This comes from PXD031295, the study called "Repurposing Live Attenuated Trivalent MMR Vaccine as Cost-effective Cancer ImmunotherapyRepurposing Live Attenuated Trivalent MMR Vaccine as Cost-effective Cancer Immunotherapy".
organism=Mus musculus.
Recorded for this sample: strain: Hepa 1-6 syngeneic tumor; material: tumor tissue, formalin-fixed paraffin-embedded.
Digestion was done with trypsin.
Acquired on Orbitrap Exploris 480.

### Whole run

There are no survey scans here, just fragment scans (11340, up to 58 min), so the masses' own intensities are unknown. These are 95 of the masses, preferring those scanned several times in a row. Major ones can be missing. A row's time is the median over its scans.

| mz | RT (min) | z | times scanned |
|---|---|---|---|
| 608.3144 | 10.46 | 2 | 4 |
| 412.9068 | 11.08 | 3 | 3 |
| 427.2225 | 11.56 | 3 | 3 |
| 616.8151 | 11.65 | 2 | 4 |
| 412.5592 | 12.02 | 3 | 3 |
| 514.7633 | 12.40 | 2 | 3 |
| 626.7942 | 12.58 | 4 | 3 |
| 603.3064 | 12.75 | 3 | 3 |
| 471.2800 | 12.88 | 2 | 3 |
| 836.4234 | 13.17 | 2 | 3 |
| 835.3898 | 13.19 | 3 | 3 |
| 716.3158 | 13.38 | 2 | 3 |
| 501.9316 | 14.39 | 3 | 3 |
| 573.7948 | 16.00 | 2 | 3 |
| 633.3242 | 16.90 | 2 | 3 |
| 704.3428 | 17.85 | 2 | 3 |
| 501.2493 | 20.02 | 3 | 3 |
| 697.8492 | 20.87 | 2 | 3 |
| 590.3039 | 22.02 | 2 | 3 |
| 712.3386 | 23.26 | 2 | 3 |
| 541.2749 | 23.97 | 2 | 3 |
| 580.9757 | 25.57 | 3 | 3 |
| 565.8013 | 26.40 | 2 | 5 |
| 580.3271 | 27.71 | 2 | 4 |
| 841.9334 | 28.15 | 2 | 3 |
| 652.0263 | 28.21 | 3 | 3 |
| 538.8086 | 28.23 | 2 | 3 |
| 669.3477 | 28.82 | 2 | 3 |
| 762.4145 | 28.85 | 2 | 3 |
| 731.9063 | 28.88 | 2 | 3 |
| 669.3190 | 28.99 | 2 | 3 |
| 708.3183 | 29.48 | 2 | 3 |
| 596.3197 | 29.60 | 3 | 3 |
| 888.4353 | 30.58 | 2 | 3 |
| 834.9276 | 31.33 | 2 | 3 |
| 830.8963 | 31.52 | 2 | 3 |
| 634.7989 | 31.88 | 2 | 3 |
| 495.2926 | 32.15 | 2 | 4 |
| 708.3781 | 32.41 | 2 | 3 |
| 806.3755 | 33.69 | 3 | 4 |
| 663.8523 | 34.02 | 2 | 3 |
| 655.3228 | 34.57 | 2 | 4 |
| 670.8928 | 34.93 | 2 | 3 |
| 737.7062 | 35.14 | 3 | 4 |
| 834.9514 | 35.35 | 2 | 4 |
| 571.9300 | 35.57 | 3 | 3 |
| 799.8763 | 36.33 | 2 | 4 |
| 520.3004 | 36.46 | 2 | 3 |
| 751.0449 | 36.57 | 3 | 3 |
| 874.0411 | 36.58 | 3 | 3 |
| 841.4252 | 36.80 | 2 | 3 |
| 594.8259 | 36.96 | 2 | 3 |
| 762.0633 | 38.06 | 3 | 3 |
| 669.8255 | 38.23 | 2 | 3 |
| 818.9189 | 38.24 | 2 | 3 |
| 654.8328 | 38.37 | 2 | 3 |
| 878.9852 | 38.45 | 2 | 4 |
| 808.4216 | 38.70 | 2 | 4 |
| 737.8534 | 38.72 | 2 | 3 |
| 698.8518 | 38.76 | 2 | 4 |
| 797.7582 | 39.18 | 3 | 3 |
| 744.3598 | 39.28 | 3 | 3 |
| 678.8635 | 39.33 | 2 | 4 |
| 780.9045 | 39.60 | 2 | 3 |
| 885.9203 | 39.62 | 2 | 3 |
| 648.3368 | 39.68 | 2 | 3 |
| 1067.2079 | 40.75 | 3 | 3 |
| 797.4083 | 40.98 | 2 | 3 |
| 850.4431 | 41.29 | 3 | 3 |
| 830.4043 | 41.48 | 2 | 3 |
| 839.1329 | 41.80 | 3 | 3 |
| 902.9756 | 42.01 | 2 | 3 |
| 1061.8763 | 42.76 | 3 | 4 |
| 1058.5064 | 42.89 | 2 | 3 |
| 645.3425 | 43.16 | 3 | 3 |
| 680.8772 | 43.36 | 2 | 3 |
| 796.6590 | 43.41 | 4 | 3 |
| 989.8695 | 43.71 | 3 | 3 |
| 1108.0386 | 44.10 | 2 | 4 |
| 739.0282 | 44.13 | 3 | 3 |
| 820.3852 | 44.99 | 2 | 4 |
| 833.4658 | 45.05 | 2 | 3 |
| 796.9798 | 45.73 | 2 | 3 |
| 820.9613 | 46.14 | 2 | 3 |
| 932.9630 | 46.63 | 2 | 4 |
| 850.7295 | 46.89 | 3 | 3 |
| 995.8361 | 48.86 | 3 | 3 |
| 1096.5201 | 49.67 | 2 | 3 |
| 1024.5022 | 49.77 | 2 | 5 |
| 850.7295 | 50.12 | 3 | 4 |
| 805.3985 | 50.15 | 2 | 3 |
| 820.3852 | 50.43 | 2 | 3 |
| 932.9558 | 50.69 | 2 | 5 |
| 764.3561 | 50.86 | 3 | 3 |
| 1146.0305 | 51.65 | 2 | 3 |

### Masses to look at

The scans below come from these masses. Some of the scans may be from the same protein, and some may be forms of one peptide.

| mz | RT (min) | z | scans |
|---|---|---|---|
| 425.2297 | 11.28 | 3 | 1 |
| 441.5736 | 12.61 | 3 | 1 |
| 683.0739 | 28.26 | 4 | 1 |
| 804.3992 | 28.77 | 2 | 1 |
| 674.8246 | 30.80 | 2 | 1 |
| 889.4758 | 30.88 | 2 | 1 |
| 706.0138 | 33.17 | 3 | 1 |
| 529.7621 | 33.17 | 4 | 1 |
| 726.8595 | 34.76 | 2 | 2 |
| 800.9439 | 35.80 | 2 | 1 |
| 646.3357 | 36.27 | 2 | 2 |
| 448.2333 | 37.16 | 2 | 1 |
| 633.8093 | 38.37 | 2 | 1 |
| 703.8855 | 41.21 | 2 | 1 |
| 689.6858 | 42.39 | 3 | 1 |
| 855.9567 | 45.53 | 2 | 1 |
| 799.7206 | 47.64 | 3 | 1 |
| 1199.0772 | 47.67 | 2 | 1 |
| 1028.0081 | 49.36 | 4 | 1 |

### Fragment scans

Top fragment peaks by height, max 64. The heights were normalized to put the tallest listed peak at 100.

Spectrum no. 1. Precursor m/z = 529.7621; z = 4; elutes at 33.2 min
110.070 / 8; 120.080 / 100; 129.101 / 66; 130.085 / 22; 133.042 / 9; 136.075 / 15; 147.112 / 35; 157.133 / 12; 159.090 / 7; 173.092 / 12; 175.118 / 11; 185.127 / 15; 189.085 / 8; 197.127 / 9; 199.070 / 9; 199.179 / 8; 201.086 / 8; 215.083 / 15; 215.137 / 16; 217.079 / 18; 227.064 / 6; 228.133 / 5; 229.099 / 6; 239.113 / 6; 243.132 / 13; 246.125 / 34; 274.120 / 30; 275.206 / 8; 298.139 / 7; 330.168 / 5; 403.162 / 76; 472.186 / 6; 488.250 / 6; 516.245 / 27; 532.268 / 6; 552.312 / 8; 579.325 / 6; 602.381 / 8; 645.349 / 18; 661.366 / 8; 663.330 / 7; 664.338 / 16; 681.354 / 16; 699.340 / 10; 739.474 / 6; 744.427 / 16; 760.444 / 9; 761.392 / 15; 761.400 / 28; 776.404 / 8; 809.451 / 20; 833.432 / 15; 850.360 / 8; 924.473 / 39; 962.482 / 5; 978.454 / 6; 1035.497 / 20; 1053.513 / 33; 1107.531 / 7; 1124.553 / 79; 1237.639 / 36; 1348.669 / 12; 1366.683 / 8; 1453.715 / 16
Labelled peaks: 120.080 = imm(F); 1124.553 = y9; 403.162 = b3; 129.101 = y1-18; 924.473 = y7; 1237.639 = y10; 147.112 = y1; 246.125 = a2; 1053.513 = y8; 274.120 = b2; 516.245 = b4; 130.085 = y1-17; 1035.497 = y8-18; 809.451 = y6; 217.079 = internal SE; 681.354 = y5; 1453.715 = y12; 215.137 = internal LE-28; 136.075 = imm(Y); 185.127 = internal LA; 243.132 = internal LE; 173.092 = internal AE-28; 157.133 = internal LA-28; 1348.669 = y11-18; 199.070 = internal SE-18; 133.042 = a1; 275.206 = y2; 189.085 = internal SE-28; 1366.683 = y11; 552.312 = y4; 201.086 = internal AE; 1107.531 = y9-17; 488.250 = a4
Best candidate: C(+57.02)LELFSELAEDKENYKK 99%
Source protein: Heat shock protein HSP 90-beta (Hsp90ab1, P11499)

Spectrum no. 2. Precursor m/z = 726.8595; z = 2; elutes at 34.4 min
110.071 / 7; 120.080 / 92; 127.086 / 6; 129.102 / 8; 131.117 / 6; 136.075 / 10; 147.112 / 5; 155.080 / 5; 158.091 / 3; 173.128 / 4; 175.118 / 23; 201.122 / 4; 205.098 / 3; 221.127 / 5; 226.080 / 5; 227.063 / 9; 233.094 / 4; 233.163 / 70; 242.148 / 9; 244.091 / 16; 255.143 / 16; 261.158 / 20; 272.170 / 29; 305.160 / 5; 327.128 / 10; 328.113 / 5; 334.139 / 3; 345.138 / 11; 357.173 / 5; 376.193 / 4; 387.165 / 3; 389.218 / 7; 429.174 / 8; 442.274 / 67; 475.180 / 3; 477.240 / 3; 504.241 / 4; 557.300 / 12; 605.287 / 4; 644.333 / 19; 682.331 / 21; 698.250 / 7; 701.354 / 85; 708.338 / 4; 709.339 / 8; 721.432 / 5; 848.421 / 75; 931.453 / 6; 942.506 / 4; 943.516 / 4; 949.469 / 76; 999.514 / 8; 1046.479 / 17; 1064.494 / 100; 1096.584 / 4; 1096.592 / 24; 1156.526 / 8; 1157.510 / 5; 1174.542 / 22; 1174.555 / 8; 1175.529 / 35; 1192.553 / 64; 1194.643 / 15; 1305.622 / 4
Labelled peaks: 1064.494 = y10; 120.080 = imm(F); 701.354 = y7; 949.469 = y9; 848.421 = y8; 233.163 = a2; 442.274 = y4; 1192.553 = y11; 1175.529 = y11-17; 272.170 = y2; 175.118 = y1; 1174.542 = y11-18; 261.158 = b2; 644.333 = y6; 1046.479 = y10-18; 244.091 = internal QD; 255.143 = y2-17; 557.300 = y5; 345.138 = internal QDT; 327.128 = internal QDT-18; 242.148 = internal LQ; 389.218 = b3; 931.453 = y9-18; 357.173 = internal LQD; 605.287 = b5; 504.241 = b4; 205.098 = internal FG; 158.091 = y1-17
Best candidate: FLQDTFGSDGLPR 99%
Source protein: Lysosomal alpha-mannosidase (Man2b1, O09159)

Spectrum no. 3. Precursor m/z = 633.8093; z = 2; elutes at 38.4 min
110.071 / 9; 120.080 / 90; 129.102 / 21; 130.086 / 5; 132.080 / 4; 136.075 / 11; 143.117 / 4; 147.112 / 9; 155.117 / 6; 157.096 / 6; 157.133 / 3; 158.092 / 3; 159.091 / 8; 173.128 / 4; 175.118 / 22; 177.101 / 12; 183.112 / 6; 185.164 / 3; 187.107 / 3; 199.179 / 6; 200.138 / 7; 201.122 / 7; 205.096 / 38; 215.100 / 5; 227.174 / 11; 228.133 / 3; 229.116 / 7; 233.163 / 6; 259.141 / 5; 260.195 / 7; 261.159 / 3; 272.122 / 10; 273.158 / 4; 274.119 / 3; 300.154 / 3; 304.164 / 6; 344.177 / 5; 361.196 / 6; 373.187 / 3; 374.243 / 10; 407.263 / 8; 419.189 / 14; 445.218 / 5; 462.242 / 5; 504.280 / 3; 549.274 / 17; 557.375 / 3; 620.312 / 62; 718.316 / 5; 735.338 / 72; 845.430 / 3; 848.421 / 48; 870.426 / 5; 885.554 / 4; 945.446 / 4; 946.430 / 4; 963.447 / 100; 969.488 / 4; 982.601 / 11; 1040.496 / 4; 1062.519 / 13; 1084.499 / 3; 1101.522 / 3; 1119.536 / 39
Labelled peaks: 963.447 = y8; 120.080 = imm(F); 735.338 = y6; 620.312 = y5; 848.421 = y7; 1119.536 = y10; 205.096 = b2; 175.118 = y1; 129.102 = internal GV-28; 549.274 = y4; 419.189 = b4; 1062.519 = y9; 177.101 = a2; 272.122 = internal GVD; 159.091 = imm(W); 201.122 = internal DL-28; 229.116 = internal DL; 304.164 = b3; 157.096 = internal GV; 361.196 = y2; 215.100 = internal VD; 462.242 = y3; 445.218 = y3-17; 718.316 = y6-17; 945.446 = y8-18; 187.107 = internal VD-28; 158.092 = y1-17; 1101.522 = y10-18; 300.154 = internal LDA
Best candidate: FGVDLDASTWR 99%
Source protein: Trifunctional purine biosynthetic protein adenosine-3 (Gart, Q64737)

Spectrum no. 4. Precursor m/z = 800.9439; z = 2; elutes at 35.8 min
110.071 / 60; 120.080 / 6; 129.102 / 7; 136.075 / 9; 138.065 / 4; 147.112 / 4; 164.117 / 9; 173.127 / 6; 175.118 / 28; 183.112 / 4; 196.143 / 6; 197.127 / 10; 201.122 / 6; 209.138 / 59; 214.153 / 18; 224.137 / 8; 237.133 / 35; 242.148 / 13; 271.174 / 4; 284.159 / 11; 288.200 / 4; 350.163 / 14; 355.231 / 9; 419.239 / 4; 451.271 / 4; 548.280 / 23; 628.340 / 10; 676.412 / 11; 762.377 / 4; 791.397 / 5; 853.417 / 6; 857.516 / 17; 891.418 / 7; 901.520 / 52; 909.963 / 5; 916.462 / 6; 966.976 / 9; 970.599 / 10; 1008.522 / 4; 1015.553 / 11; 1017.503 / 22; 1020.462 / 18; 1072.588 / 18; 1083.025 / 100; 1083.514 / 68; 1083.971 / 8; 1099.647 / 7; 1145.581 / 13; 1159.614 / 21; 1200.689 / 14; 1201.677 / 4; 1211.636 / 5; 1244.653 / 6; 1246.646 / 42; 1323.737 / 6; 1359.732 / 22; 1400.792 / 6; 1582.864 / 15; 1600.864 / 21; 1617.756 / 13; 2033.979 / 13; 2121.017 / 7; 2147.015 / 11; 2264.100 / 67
Labelled peaks: 901.520 = y8; 1246.646 = y12; 175.118 = y1; 1359.732 = y13; 1600.864 = parent; 1159.614 = y11; 214.153 = a2; 1072.588 = y10; 242.148 = b2; 676.412 = y6; 1015.553 = y9; 355.231 = b3; 224.137 = b2-18; 120.080 = imm(F); 271.174 = y2-17; 288.200 = y2
Best candidate: QLLSSGNPQGAFLIR 99%
Source protein: Tyrosine-protein kinase Fgr (Fgr, P14234)

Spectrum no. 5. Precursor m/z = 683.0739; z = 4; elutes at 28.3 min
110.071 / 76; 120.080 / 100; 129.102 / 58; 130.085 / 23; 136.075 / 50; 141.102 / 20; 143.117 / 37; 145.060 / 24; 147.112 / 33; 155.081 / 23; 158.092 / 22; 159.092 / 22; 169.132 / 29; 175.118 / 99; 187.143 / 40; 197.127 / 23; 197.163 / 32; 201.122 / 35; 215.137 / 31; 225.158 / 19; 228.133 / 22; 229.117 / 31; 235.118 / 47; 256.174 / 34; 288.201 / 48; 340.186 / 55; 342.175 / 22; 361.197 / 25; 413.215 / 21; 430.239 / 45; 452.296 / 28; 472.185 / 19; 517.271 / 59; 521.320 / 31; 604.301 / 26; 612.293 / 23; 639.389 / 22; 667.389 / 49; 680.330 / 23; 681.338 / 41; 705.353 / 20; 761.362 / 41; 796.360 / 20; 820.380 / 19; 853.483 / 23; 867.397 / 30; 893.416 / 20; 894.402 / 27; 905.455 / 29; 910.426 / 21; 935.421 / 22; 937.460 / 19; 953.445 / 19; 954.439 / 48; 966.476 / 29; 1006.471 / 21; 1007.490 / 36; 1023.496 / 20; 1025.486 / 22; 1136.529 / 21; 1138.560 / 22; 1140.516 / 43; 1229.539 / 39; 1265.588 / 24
Labelled peaks: 120.080 = b2-17^2; 175.118 = y1; 110.071 = imm(H); 517.271 = y5; 667.389 = b6; 430.239 = y4; 1229.539 = y11; 256.174 = b2; 521.320 = b5-18; 452.296 = b4; 604.301 = y6; 342.175 = y3-17; 1138.560 = b11; 639.389 = a6; 158.092 = y1-17; 413.215 = y4-17; 910.426 = parent^3; 796.360 = y14^2; 705.353 = y7; 472.185 = internal PGMAD; 820.380 = y8
Best candidate: RVPVSQPGMADPHQFFDDTSSAPSR 99%
Source protein: Protein YIF1B (Yif1b, Q9CX30)

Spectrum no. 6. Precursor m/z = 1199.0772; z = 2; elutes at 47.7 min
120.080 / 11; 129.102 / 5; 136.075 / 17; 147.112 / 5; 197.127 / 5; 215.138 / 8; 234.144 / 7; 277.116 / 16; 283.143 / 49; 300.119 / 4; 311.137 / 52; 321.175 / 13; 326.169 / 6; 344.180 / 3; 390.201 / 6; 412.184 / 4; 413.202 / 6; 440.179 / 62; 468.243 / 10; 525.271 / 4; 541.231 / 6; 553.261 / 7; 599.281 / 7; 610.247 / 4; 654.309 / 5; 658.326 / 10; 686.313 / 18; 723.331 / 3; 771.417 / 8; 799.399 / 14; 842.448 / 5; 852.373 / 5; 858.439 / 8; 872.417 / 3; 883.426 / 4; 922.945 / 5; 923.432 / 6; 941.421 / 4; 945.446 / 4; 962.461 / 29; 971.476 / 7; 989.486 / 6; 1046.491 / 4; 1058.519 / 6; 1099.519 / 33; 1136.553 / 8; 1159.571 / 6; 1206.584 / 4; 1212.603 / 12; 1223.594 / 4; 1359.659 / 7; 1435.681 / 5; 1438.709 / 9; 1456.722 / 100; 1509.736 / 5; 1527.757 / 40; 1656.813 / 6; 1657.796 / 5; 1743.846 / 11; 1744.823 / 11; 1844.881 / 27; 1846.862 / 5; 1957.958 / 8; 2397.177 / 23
Labelled peaks: 1456.722 = y12; 440.179 = b3; 311.137 = b2; 283.143 = a2; 1527.757 = y13; 1099.519 = y9; 962.461 = y8; 1844.881 = y16; 686.313 = y6; 136.075 = imm(Y); 277.116 = internal FE; 799.399 = y7; 321.175 = y3; 1212.603 = y10; 1743.846 = y15; 120.080 = imm(F); 468.243 = y4; 658.326 = internal PFLHY; 1438.709 = y12-18; 771.417 = internal PFLHYL; 215.138 = internal IT; 1957.958 = y17; 234.144 = y2; 553.261 = b4; 599.281 = y5; 1359.659 = y11; 326.169 = internal EIT-18; 1656.813 = y14; 390.201 = internal FEI; 147.112 = y1; 129.102 = y1-18; 1509.736 = y13-18; 654.309 = b5; 1435.681 = b12; 852.373 = b7-18; 922.945 = y16^2; 197.127 = internal IT-18; 941.421 = b8; 525.271 = a4; 412.184 = a3; 344.180 = internal EIT; 872.417 = y15^2; 723.331 = b6-18
Best candidate: YFEITSEAPFLHYLSMFSSK 99%
Source protein: Coronin-1A (Coro1a, O89053)

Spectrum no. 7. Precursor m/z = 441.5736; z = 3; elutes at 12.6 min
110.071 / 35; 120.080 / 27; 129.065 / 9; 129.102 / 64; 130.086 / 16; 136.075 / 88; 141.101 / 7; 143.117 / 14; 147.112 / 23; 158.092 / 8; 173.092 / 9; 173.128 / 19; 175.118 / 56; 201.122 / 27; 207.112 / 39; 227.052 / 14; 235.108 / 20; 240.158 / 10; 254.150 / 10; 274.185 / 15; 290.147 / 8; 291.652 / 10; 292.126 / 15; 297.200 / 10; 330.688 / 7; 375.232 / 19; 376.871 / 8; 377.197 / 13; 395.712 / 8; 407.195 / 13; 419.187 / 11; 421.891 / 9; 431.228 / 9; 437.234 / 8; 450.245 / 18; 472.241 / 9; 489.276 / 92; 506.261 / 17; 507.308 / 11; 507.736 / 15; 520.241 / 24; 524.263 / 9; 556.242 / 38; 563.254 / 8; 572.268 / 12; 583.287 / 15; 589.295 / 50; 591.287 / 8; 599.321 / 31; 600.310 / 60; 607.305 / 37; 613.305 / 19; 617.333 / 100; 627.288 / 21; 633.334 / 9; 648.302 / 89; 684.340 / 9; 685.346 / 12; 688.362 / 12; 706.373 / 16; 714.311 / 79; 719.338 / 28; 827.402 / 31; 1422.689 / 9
Labelled peaks: 617.333 = y5; 489.276 = y4; 136.075 = imm(Y); 600.310 = y5-17; 175.118 = y1; 589.295 = b5-18; 607.305 = b5; 599.321 = y5-18; 201.122 = internal VT; 375.232 = y3; 173.128 = internal VT-28; 450.245 = y8-17^2; 506.261 = b4; 706.373 = b6; 274.185 = y2; 688.362 = b6-18; 158.092 = y1-17
Best candidate: DKYVTVQNTVR 99%
Source protein: Acyl-coenzyme A thioesterase 9, mitochondrial (Acot9, Q9R0X4) (or a close relative)
Likely also present: KHQLLEADISAHEDR, 4+, precursor 441.23. Ions: 290.147 = y2; 419.187 = y3; 556.242 = y4; 714.311 = y6; 827.402 = y7

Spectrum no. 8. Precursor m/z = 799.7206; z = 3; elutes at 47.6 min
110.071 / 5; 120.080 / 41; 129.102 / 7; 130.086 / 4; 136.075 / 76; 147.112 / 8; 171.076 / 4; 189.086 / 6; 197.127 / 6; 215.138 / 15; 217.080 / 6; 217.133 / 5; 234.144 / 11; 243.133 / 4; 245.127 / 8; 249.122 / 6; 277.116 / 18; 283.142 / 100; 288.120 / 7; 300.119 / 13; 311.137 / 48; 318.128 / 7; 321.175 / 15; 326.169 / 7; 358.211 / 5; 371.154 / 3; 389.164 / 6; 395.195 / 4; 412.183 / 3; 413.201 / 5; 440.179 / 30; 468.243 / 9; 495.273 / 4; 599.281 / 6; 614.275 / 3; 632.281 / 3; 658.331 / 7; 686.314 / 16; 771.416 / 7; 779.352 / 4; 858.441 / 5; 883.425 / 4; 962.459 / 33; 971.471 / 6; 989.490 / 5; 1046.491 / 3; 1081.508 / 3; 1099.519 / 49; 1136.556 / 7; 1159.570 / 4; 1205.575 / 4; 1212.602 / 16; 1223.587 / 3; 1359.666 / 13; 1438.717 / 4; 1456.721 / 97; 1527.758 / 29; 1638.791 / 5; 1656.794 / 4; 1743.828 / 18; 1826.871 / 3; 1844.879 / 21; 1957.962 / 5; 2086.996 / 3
Same neutral mass as scan 6, at another charge and at about the same time. Shared peaks include scan 6's y10, y11, y12, y13, y14, y15, y16 and y17.
Labelled peaks: 283.142 = a2; 1456.721 = y12; 136.075 = imm(Y); 1099.519 = y9; 311.137 = b2; 120.080 = imm(F); 962.459 = y8; 440.179 = b3; 1527.758 = y13; 1844.879 = y16; 1743.828 = y15; 277.116 = internal FE; 1212.602 = y10; 686.314 = y6; 215.138 = internal IT; 321.175 = y3; 300.119 = internal TSE-18; 1359.666 = y11; 234.144 = y2; 468.243 = y4; 147.112 = y1; 245.127 = internal PF; 129.102 = y1-18; 318.128 = internal TSE; 658.331 = internal PFLHY; 771.416 = internal PFLHYL; 189.086 = internal TS; 197.127 = internal IT-18; 217.080 = internal SE; 599.281 = y5; 389.164 = internal TSEA; 249.122 = internal FE-28; 110.071 = imm(H); 1957.962 = y17; 217.133 = internal PF-28; 1638.791 = y14-18; 358.211 = internal PFL; 171.076 = internal TS-18; 130.086 = y1-17; 243.133 = internal EI; 1438.717 = y12-18; 1656.794 = y14; 2086.996 = y18; 1081.508 = y9-18; 1826.871 = y16-18; 412.183 = a3
Best candidate: YFEITSEAPFLHYLSMFSSK 99%
Source protein: Coronin-1A (Coro1a, O89053)

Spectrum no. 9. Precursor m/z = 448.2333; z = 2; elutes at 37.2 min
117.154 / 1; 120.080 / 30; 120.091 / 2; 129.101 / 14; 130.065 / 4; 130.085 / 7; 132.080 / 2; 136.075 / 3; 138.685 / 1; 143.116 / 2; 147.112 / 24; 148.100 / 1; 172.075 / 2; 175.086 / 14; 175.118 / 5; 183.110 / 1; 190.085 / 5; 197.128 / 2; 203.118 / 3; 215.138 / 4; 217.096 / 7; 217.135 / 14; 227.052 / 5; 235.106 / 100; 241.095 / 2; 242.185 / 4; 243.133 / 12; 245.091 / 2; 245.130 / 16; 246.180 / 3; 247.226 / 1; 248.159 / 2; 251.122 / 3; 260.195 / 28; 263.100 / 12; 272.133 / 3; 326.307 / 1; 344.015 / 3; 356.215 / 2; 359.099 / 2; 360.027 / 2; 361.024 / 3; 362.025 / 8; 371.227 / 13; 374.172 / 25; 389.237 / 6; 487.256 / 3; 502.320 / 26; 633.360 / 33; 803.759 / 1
Labelled peaks: 235.106 = a2; 633.360 = y5; 120.080 = imm(F); 260.195 = y2; 502.320 = y4; 374.172 = internal MLE; 147.112 = y1; 245.130 = internal ML; 217.135 = internal ML-28; 129.101 = y1-18; 371.227 = y3-18; 263.100 = b2; 243.133 = internal LE; 130.085 = y1-17; 389.237 = y3; 242.185 = y2-18; 215.138 = internal LE-28; 487.256 = internal MLEL; 356.215 = internal LEL; 245.091 = b2-18
Best candidate: DFMLELK 99%
Source protein: Guanylate-binding protein 6 (Gbp6, A0A0G2JDV3) (or a close relative)

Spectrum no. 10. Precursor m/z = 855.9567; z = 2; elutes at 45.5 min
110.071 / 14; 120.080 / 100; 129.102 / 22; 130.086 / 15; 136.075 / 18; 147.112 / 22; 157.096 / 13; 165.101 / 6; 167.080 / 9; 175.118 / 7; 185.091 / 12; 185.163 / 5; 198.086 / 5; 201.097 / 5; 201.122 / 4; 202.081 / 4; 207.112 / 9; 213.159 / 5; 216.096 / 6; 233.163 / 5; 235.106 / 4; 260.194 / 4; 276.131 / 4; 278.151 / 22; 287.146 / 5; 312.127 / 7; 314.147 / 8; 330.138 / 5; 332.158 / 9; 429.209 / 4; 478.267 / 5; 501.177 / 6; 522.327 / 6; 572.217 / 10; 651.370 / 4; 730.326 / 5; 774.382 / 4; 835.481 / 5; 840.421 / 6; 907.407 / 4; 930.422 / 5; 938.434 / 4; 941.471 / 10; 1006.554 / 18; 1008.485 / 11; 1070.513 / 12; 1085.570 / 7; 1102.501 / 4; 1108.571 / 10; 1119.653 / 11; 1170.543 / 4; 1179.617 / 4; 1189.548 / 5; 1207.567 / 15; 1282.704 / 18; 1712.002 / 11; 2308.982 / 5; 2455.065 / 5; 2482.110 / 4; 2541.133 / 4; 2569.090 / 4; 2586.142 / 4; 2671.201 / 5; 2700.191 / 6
Labelled peaks: 147.112 = y1; 129.102 = y1-18; 1006.554 = y9; 1282.704 = y11; 136.075 = imm(Y); 130.086 = y1-17; 1119.653 = y10; 312.127 = b4-18; 522.327 = y4; 330.138 = b4; 930.422 = b10-17; 835.481 = y7; 260.194 = y2; 202.081 = b3; 651.370 = y5; 429.209 = b5
Best candidate: GGSQVYIGNALEYVLK 99%
Source protein: Collagen alpha-3(VI) chain (Col6a3, E9PWQ3)

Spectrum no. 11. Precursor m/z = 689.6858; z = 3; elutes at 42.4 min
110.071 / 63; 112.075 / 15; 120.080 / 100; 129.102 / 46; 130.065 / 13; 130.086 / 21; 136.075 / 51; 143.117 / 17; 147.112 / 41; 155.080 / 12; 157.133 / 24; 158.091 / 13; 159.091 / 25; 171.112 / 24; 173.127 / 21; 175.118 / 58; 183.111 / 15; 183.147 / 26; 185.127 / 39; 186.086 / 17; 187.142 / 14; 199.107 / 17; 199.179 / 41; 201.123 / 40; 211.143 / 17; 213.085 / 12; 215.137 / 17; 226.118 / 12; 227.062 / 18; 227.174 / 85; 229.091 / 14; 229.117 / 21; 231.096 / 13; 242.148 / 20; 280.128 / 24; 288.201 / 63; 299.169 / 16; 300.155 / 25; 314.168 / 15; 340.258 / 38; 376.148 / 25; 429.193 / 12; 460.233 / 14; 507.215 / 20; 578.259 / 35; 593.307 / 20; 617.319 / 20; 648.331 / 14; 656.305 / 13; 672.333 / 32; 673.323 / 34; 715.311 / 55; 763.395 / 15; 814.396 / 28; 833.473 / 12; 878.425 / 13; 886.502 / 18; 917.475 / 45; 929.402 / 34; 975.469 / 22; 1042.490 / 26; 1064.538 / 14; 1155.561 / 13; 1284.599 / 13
Labelled peaks: 110.071 = imm(H); 715.311 = y6; 129.102 = y1-18; 147.112 = y1; 578.259 = y5; 929.402 = y8; 814.396 = y7; 1042.490 = y9; 183.147 = a2; 130.086 = y1-17; 507.215 = y4; 211.143 = b2; 763.395 = y13^2; 878.425 = y15^2; 130.065 = y2-17^2; 1284.599 = y11; 1155.561 = y10; 429.193 = internal PTET
Best candidate: LPTETLQELLDVHAAC(+57.02)EK 99%
Source protein: Guanylate-binding protein 6 (Gbp6, A0A0G2JDV3)

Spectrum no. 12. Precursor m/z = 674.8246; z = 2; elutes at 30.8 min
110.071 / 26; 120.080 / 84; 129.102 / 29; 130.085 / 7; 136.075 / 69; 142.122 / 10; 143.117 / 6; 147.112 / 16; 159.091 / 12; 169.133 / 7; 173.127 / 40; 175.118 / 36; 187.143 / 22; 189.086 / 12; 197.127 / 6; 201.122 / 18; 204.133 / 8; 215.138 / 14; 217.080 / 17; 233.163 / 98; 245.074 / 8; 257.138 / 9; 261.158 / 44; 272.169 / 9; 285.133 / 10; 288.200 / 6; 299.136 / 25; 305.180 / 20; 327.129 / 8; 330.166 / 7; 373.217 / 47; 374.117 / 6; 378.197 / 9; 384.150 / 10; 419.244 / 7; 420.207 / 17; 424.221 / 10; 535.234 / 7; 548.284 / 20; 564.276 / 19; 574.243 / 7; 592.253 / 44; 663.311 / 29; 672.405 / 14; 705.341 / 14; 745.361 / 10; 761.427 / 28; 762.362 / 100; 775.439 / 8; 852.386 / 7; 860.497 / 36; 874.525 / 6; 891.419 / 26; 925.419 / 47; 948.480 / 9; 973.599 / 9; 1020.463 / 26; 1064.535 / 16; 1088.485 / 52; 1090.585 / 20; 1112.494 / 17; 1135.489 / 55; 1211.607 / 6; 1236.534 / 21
Labelled peaks: 762.362 = y8; 233.163 = a2; 120.080 = imm(F); 136.075 = imm(Y); 1088.485 = y10; 925.419 = y9; 592.253 = y6; 261.158 = b2; 129.102 = y1-18; 299.136 = internal YY-28; 305.180 = y3; 217.080 = internal DT; 420.207 = y4; 147.112 = y1; 705.341 = y7; 189.086 = internal DT-28; 384.150 = internal YYG; 424.221 = b3; 204.133 = y2; 327.129 = internal YY; 574.243 = y6-18; 535.234 = y5; 130.085 = y1-17
Best candidate: FIYYGIGDDTGK 99%
Source protein: Interferon-activable protein 204 (Ifi204, P0DOV2)

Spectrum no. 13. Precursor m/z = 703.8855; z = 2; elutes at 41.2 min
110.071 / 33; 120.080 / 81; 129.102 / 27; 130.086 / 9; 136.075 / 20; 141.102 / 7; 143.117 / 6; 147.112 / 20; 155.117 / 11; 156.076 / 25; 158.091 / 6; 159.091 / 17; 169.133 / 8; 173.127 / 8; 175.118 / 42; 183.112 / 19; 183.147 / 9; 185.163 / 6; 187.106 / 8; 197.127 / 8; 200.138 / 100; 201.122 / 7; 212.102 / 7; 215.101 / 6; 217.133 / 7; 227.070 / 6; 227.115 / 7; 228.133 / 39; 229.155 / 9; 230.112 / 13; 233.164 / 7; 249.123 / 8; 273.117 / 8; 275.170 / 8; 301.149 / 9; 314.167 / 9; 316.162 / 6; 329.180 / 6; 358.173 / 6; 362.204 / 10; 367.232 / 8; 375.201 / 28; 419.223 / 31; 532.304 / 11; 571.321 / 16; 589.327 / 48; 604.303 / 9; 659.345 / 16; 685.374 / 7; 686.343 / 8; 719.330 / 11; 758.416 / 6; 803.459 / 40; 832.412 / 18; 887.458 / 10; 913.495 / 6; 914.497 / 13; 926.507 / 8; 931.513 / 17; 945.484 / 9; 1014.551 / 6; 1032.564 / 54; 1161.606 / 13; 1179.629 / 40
Labelled peaks: 200.138 = a2; 120.080 = imm(F); 1032.564 = y10; 589.327 = y6; 803.459 = y8; 1179.629 = y11; 228.133 = b2; 419.223 = y4; 375.201 = b3; 129.102 = y1-18; 147.112 = y1; 931.513 = y9; 571.321 = y6-18; 230.112 = internal TQ; 914.497 = y9-17; 532.304 = y5; 362.204 = y3; 130.086 = y1-17; 604.303 = b5; 273.117 = internal GSQ; 275.170 = y2; 249.123 = internal FT; 212.102 = internal TQ-18; 358.173 = b3-17; 1014.551 = y10-18
Best candidate: NLFTQTLGLGSQK 99%
Source protein: NAD-dependent protein deacetylase sirtuin-2 (Sirt2, Q8VDQ8)

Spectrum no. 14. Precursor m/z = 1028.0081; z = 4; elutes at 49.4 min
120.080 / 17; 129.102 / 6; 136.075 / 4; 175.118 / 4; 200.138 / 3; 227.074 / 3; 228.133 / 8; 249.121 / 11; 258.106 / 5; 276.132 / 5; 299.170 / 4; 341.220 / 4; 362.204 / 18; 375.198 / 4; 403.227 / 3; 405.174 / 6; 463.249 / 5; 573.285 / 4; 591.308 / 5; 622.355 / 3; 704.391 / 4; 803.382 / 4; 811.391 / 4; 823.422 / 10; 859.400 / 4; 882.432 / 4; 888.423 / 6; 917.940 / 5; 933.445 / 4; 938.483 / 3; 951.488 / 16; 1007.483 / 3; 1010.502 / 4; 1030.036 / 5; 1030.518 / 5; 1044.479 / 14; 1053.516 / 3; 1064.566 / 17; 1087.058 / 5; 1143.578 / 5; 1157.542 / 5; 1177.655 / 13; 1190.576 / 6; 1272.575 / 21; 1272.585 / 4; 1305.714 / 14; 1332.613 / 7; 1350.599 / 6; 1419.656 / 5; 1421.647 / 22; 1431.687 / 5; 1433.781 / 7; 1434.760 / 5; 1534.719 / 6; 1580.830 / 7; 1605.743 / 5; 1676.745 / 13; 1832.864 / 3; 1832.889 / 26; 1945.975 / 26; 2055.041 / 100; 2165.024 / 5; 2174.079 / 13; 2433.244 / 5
Labelled peaks: 1832.889 = y17; 1945.975 = y18; 1421.647 = y12; 362.204 = y3; 120.080 = imm(F); 1044.479 = b9; 1676.745 = b14; 228.133 = internal IGG; 1332.613 = y11-18; 1350.599 = y11; 1190.576 = y10; 129.102 = y1-18; 1534.719 = y13; 405.174 = internal FQE; 1157.542 = b10; 1419.656 = b12; 2433.244 = y22; 463.249 = y4; 1143.578 = y21^2; 1087.058 = y20^2; 1605.743 = y14; 1030.036 = y19^2; 591.308 = y5; 859.400 = b7; 375.198 = internal FLN; 803.382 = y14^2; 299.170 = internal GQL; 341.220 = internal LNL; 704.391 = y6; 1272.585 = b11; 938.483 = y8; 1053.516 = y9
Best candidate: KLDLNC(+57.02)DGQLDFQEFLNLIGGLAIAC(+57.02)HDSFIQTSQK 99%
Source protein: Protein S100-A11 (S100a11, P50543)

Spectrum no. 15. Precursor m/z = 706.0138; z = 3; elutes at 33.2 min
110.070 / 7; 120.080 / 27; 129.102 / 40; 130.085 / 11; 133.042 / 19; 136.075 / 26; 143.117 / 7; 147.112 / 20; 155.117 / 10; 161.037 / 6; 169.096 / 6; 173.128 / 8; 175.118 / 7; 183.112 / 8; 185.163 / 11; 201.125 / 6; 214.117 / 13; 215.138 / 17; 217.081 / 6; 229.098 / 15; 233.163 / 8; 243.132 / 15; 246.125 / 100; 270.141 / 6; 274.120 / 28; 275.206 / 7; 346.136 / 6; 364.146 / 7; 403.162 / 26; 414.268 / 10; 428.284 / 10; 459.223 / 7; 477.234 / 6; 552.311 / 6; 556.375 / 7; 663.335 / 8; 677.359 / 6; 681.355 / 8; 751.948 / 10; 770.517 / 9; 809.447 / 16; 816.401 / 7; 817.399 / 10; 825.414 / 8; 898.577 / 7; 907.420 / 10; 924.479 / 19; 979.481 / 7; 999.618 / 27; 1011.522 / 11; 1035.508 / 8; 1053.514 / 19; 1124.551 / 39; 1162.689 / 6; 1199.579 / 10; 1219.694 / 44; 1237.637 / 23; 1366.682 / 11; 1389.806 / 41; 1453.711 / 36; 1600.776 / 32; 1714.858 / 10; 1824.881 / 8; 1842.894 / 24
Same neutral mass as scan 1, in a different charge state and at about the same time. Recurring here: scan 1's y5, y6, y7, y8, y9, y10, y11 and y12.
Labelled peaks: 246.125 = a2; 129.102 = y1-18; 1124.551 = y9; 1453.711 = y12; 1600.776 = y13; 274.120 = b2; 120.080 = imm(F); 403.162 = b3; 136.075 = imm(Y); 1842.894 = y15; 1237.637 = y10; 147.112 = y1; 1053.514 = y8; 924.479 = y7; 133.042 = a1; 215.138 = internal LE-28; 809.447 = y6; 243.132 = internal LE; 1366.682 = y11; 130.085 = y1-17; 1824.881 = y15-18; 681.355 = y5; 1035.508 = y8-18; 364.146 = internal FSE; 275.206 = y2; 217.081 = internal SE; 346.136 = internal FSE-18; 477.234 = internal ELFS; 552.311 = y4
Best candidate: C(+57.02)LELFSELAEDKENYKK 99%
Source protein: Heat shock protein HSP 90-beta (Hsp90ab1, P11499)

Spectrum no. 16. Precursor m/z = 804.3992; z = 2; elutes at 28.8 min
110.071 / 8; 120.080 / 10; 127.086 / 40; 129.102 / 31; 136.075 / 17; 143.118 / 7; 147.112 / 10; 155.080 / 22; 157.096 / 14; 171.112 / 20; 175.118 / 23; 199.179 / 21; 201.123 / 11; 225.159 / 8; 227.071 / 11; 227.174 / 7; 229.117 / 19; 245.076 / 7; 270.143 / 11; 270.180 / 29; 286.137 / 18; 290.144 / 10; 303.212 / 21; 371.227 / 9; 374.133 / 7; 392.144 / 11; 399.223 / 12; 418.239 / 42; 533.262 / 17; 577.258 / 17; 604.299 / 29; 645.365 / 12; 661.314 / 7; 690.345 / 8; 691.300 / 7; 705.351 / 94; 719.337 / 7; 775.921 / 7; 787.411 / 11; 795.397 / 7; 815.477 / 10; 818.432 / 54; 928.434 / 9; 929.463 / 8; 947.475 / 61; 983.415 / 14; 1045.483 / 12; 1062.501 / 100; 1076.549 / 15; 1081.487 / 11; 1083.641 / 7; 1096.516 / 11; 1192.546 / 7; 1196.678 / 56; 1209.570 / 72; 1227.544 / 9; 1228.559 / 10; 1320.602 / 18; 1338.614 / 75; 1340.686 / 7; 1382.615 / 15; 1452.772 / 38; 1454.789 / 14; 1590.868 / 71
Labelled peaks: 1062.501 = y9; 705.351 = y6; 1338.614 = y11; 1209.570 = y10; 947.475 = y8; 818.432 = y7; 418.239 = y3; 129.102 = y1-18; 270.180 = b3; 604.299 = y5; 303.212 = y2; 171.112 = b2; 229.117 = internal VE; 286.137 = internal GVE; 1320.602 = y11-18; 533.262 = y4; 157.096 = internal GV; 1045.483 = y9-17; 399.223 = b4; 201.123 = internal VE-28; 392.144 = internal EFD; 120.080 = imm(F); 147.112 = y1; 371.227 = a4; 929.463 = y8-18; 143.118 = a2; 661.314 = b6; 1192.546 = y10-17; 374.133 = internal EFD-18; 245.076 = internal DE; 795.397 = parent-18^2; 719.337 = y12^2
Best candidate: LGVEFDEITADDRK 99%
Source protein: Fatty acid-binding protein, adipocyte (Fabp4, P04117)

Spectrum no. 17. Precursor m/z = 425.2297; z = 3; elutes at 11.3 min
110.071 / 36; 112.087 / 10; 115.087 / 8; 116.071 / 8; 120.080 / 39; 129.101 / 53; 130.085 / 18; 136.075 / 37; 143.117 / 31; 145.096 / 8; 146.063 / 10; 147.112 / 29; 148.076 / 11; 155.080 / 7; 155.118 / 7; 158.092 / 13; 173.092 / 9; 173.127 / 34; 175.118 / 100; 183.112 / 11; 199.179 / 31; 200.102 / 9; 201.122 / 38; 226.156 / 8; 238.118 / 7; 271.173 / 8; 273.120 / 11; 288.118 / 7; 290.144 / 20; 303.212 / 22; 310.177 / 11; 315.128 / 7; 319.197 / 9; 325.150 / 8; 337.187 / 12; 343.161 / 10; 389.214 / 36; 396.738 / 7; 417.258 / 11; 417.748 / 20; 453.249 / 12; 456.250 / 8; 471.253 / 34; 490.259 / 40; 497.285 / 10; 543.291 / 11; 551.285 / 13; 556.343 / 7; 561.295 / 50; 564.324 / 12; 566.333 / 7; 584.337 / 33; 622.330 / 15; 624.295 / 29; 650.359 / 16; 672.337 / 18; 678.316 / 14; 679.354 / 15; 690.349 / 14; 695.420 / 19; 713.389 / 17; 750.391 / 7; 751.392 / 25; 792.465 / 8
Labelled peaks: 175.118 = y1; 561.295 = y5; 490.259 = y4; 389.214 = y3; 471.253 = b5; 584.337 = b6; 290.144 = y2; 158.092 = y1-17; 543.291 = y5-18; 273.120 = y2-17; 112.087 = imm(R-17); 343.161 = internal PSAS; 226.156 = b2; 556.343 = a6
Best candidate: KPSASLEATVDR 99%
Source protein: Small ribosomal subunit protein mS31 (Mrps31, Q61733)

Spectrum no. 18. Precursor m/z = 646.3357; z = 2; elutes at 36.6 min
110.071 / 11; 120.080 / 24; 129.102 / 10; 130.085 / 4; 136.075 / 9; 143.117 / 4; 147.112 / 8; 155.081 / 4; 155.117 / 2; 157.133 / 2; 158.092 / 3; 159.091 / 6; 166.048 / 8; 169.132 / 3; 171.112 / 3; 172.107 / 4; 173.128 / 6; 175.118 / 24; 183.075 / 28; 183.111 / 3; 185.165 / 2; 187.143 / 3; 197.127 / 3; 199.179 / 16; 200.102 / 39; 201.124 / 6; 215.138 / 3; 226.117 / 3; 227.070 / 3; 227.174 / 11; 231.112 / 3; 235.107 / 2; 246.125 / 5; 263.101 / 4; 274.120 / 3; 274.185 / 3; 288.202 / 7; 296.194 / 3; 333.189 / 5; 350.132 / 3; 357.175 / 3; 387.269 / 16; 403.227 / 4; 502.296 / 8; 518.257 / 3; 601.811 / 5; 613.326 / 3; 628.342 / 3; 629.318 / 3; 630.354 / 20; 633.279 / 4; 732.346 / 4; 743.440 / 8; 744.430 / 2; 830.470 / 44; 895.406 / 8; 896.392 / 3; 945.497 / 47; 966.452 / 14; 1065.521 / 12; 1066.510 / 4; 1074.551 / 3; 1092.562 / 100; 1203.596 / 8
Labelled peaks: 1092.562 = y9; 945.497 = y8; 830.470 = y7; 200.102 = b2; 183.075 = b2-17; 120.080 = imm(F); 175.118 = y1; 630.354 = y5; 387.269 = y3; 743.440 = y6; 1203.596 = y10-17; 502.296 = y4; 173.128 = internal SI-28; 201.124 = internal SI; 601.811 = y10-18^2; 172.107 = a2; 263.101 = internal FD; 350.132 = internal FDS; 274.185 = y2; 1074.551 = y9-18; 158.092 = y1-17; 613.326 = y5-17; 357.175 = internal IQD; 183.111 = internal SI-18; 235.107 = internal FD-28
Best candidate: AQFDSIQDLVR 99%
Source protein: Tyrosine-protein kinase Fgr (Fgr, P14234)

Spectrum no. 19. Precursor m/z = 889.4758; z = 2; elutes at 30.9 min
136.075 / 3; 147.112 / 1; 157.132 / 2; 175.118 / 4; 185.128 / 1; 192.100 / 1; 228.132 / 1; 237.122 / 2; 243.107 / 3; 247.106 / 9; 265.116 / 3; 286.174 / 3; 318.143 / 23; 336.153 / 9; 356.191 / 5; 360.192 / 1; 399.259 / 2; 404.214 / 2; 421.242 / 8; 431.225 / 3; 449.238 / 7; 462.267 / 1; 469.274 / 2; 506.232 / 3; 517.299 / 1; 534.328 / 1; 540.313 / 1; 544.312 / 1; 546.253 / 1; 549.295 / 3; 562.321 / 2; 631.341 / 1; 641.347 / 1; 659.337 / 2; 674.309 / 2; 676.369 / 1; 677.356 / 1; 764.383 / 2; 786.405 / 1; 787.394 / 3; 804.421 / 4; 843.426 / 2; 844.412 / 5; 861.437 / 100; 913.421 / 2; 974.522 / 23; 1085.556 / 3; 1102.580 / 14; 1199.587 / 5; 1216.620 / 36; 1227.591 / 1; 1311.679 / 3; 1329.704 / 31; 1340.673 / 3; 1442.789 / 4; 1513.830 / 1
Labelled peaks: 861.437 = y8; 1216.620 = y11; 1329.704 = y12; 974.522 = y9; 318.143 = b3-18; 1102.580 = y10; 247.106 = b2-18; 336.153 = b3; 421.242 = a4; 449.238 = b4; 356.191 = internal LNQ; 1199.587 = y11-17; 844.412 = y8-17; 804.421 = b7; 175.118 = y1; 1442.789 = y13; 787.394 = b7-17; 243.107 = internal NQ; 265.116 = b2; 136.075 = imm(Y); 431.225 = y8^2; 286.174 = internal TAI; 1085.556 = y10-17; 549.295 = y5; 764.383 = y7; 157.132 = internal AI-28; 469.274 = internal ILNQ; 843.426 = y8-18; 659.337 = b6-17; 237.122 = a2; 399.259 = internal TAIL; 562.321 = b5; 677.356 = y6; 1513.830 = y14; 185.128 = internal AI; 676.369 = b6; 786.405 = b7-18; 228.132 = internal LN; 544.312 = b5-18; 462.267 = y4; 534.328 = a5
Best candidate: YTAILNQIPSQSSSIR 99%
Source protein: Collagen alpha-1(XIV) chain (Col14a1, Q80X19)

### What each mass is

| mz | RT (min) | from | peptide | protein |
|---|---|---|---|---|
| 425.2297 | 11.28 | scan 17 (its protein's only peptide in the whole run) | KPSASLEATVDR | Mrps31 (rests on one peptide) |
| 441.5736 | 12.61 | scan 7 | DKYVTVQNTVR | Acot9 (or a close relative) |
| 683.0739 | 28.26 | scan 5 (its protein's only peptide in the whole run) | RVPVSQPGMADPHQFFDDTSSAPSR | Yif1b (rests on one peptide) |
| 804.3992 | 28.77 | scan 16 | LGVEFDEITADDRK | Fabp4 |
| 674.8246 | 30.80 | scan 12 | FIYYGIGDDTGK | Ifi204 |
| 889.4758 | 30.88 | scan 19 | YTAILNQIPSQSSSIR | Col14a1 |
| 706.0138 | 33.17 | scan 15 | C(+57.02)LELFSELAEDKENYKK | Hsp90ab1 |
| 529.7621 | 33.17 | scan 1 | C(+57.02)LELFSELAEDKENYKK | Hsp90ab1 |
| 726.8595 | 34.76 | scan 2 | FLQDTFGSDGLPR | Man2b1 |
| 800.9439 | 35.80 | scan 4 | QLLSSGNPQGAFLIR | Fgr |
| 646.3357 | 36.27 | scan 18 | AQFDSIQDLVR | Fgr |
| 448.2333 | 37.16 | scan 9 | DFMLELK | Gbp6 (or a close relative) |
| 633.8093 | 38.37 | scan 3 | FGVDLDASTWR | Gart |
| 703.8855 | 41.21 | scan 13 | NLFTQTLGLGSQK | Sirt2 |
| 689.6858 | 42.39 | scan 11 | LPTETLQELLDVHAAC(+57.02)EK | Gbp6 |
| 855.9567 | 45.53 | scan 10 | GGSQVYIGNALEYVLK | Col6a3 |
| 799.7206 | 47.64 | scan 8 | YFEITSEAPFLHYLSMFSSK | Coro1a |
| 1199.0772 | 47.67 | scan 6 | YFEITSEAPFLHYLSMFSSK | Coro1a |
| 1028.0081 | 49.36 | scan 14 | KLDLNC(+57.02)DGQLDFQEFLNLIGGLAIAC(+57.02)HDSFIQTSQK | S100a11 |

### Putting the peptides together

- Scans 4 and 18: 2 peptides of Tyrosine-protein kinase Fgr (Fgr, P14234). These scans cover residues 145-159 and 202-212 of its 517 residues.
- Scans 9 and 11: 2 peptides of Guanylate-binding protein 6 (Gbp6, A0A0G2JDV3). These scans cover residues 180-186 and 342-359 of its 611 residues. 1 of the peptides could also come from a close relative.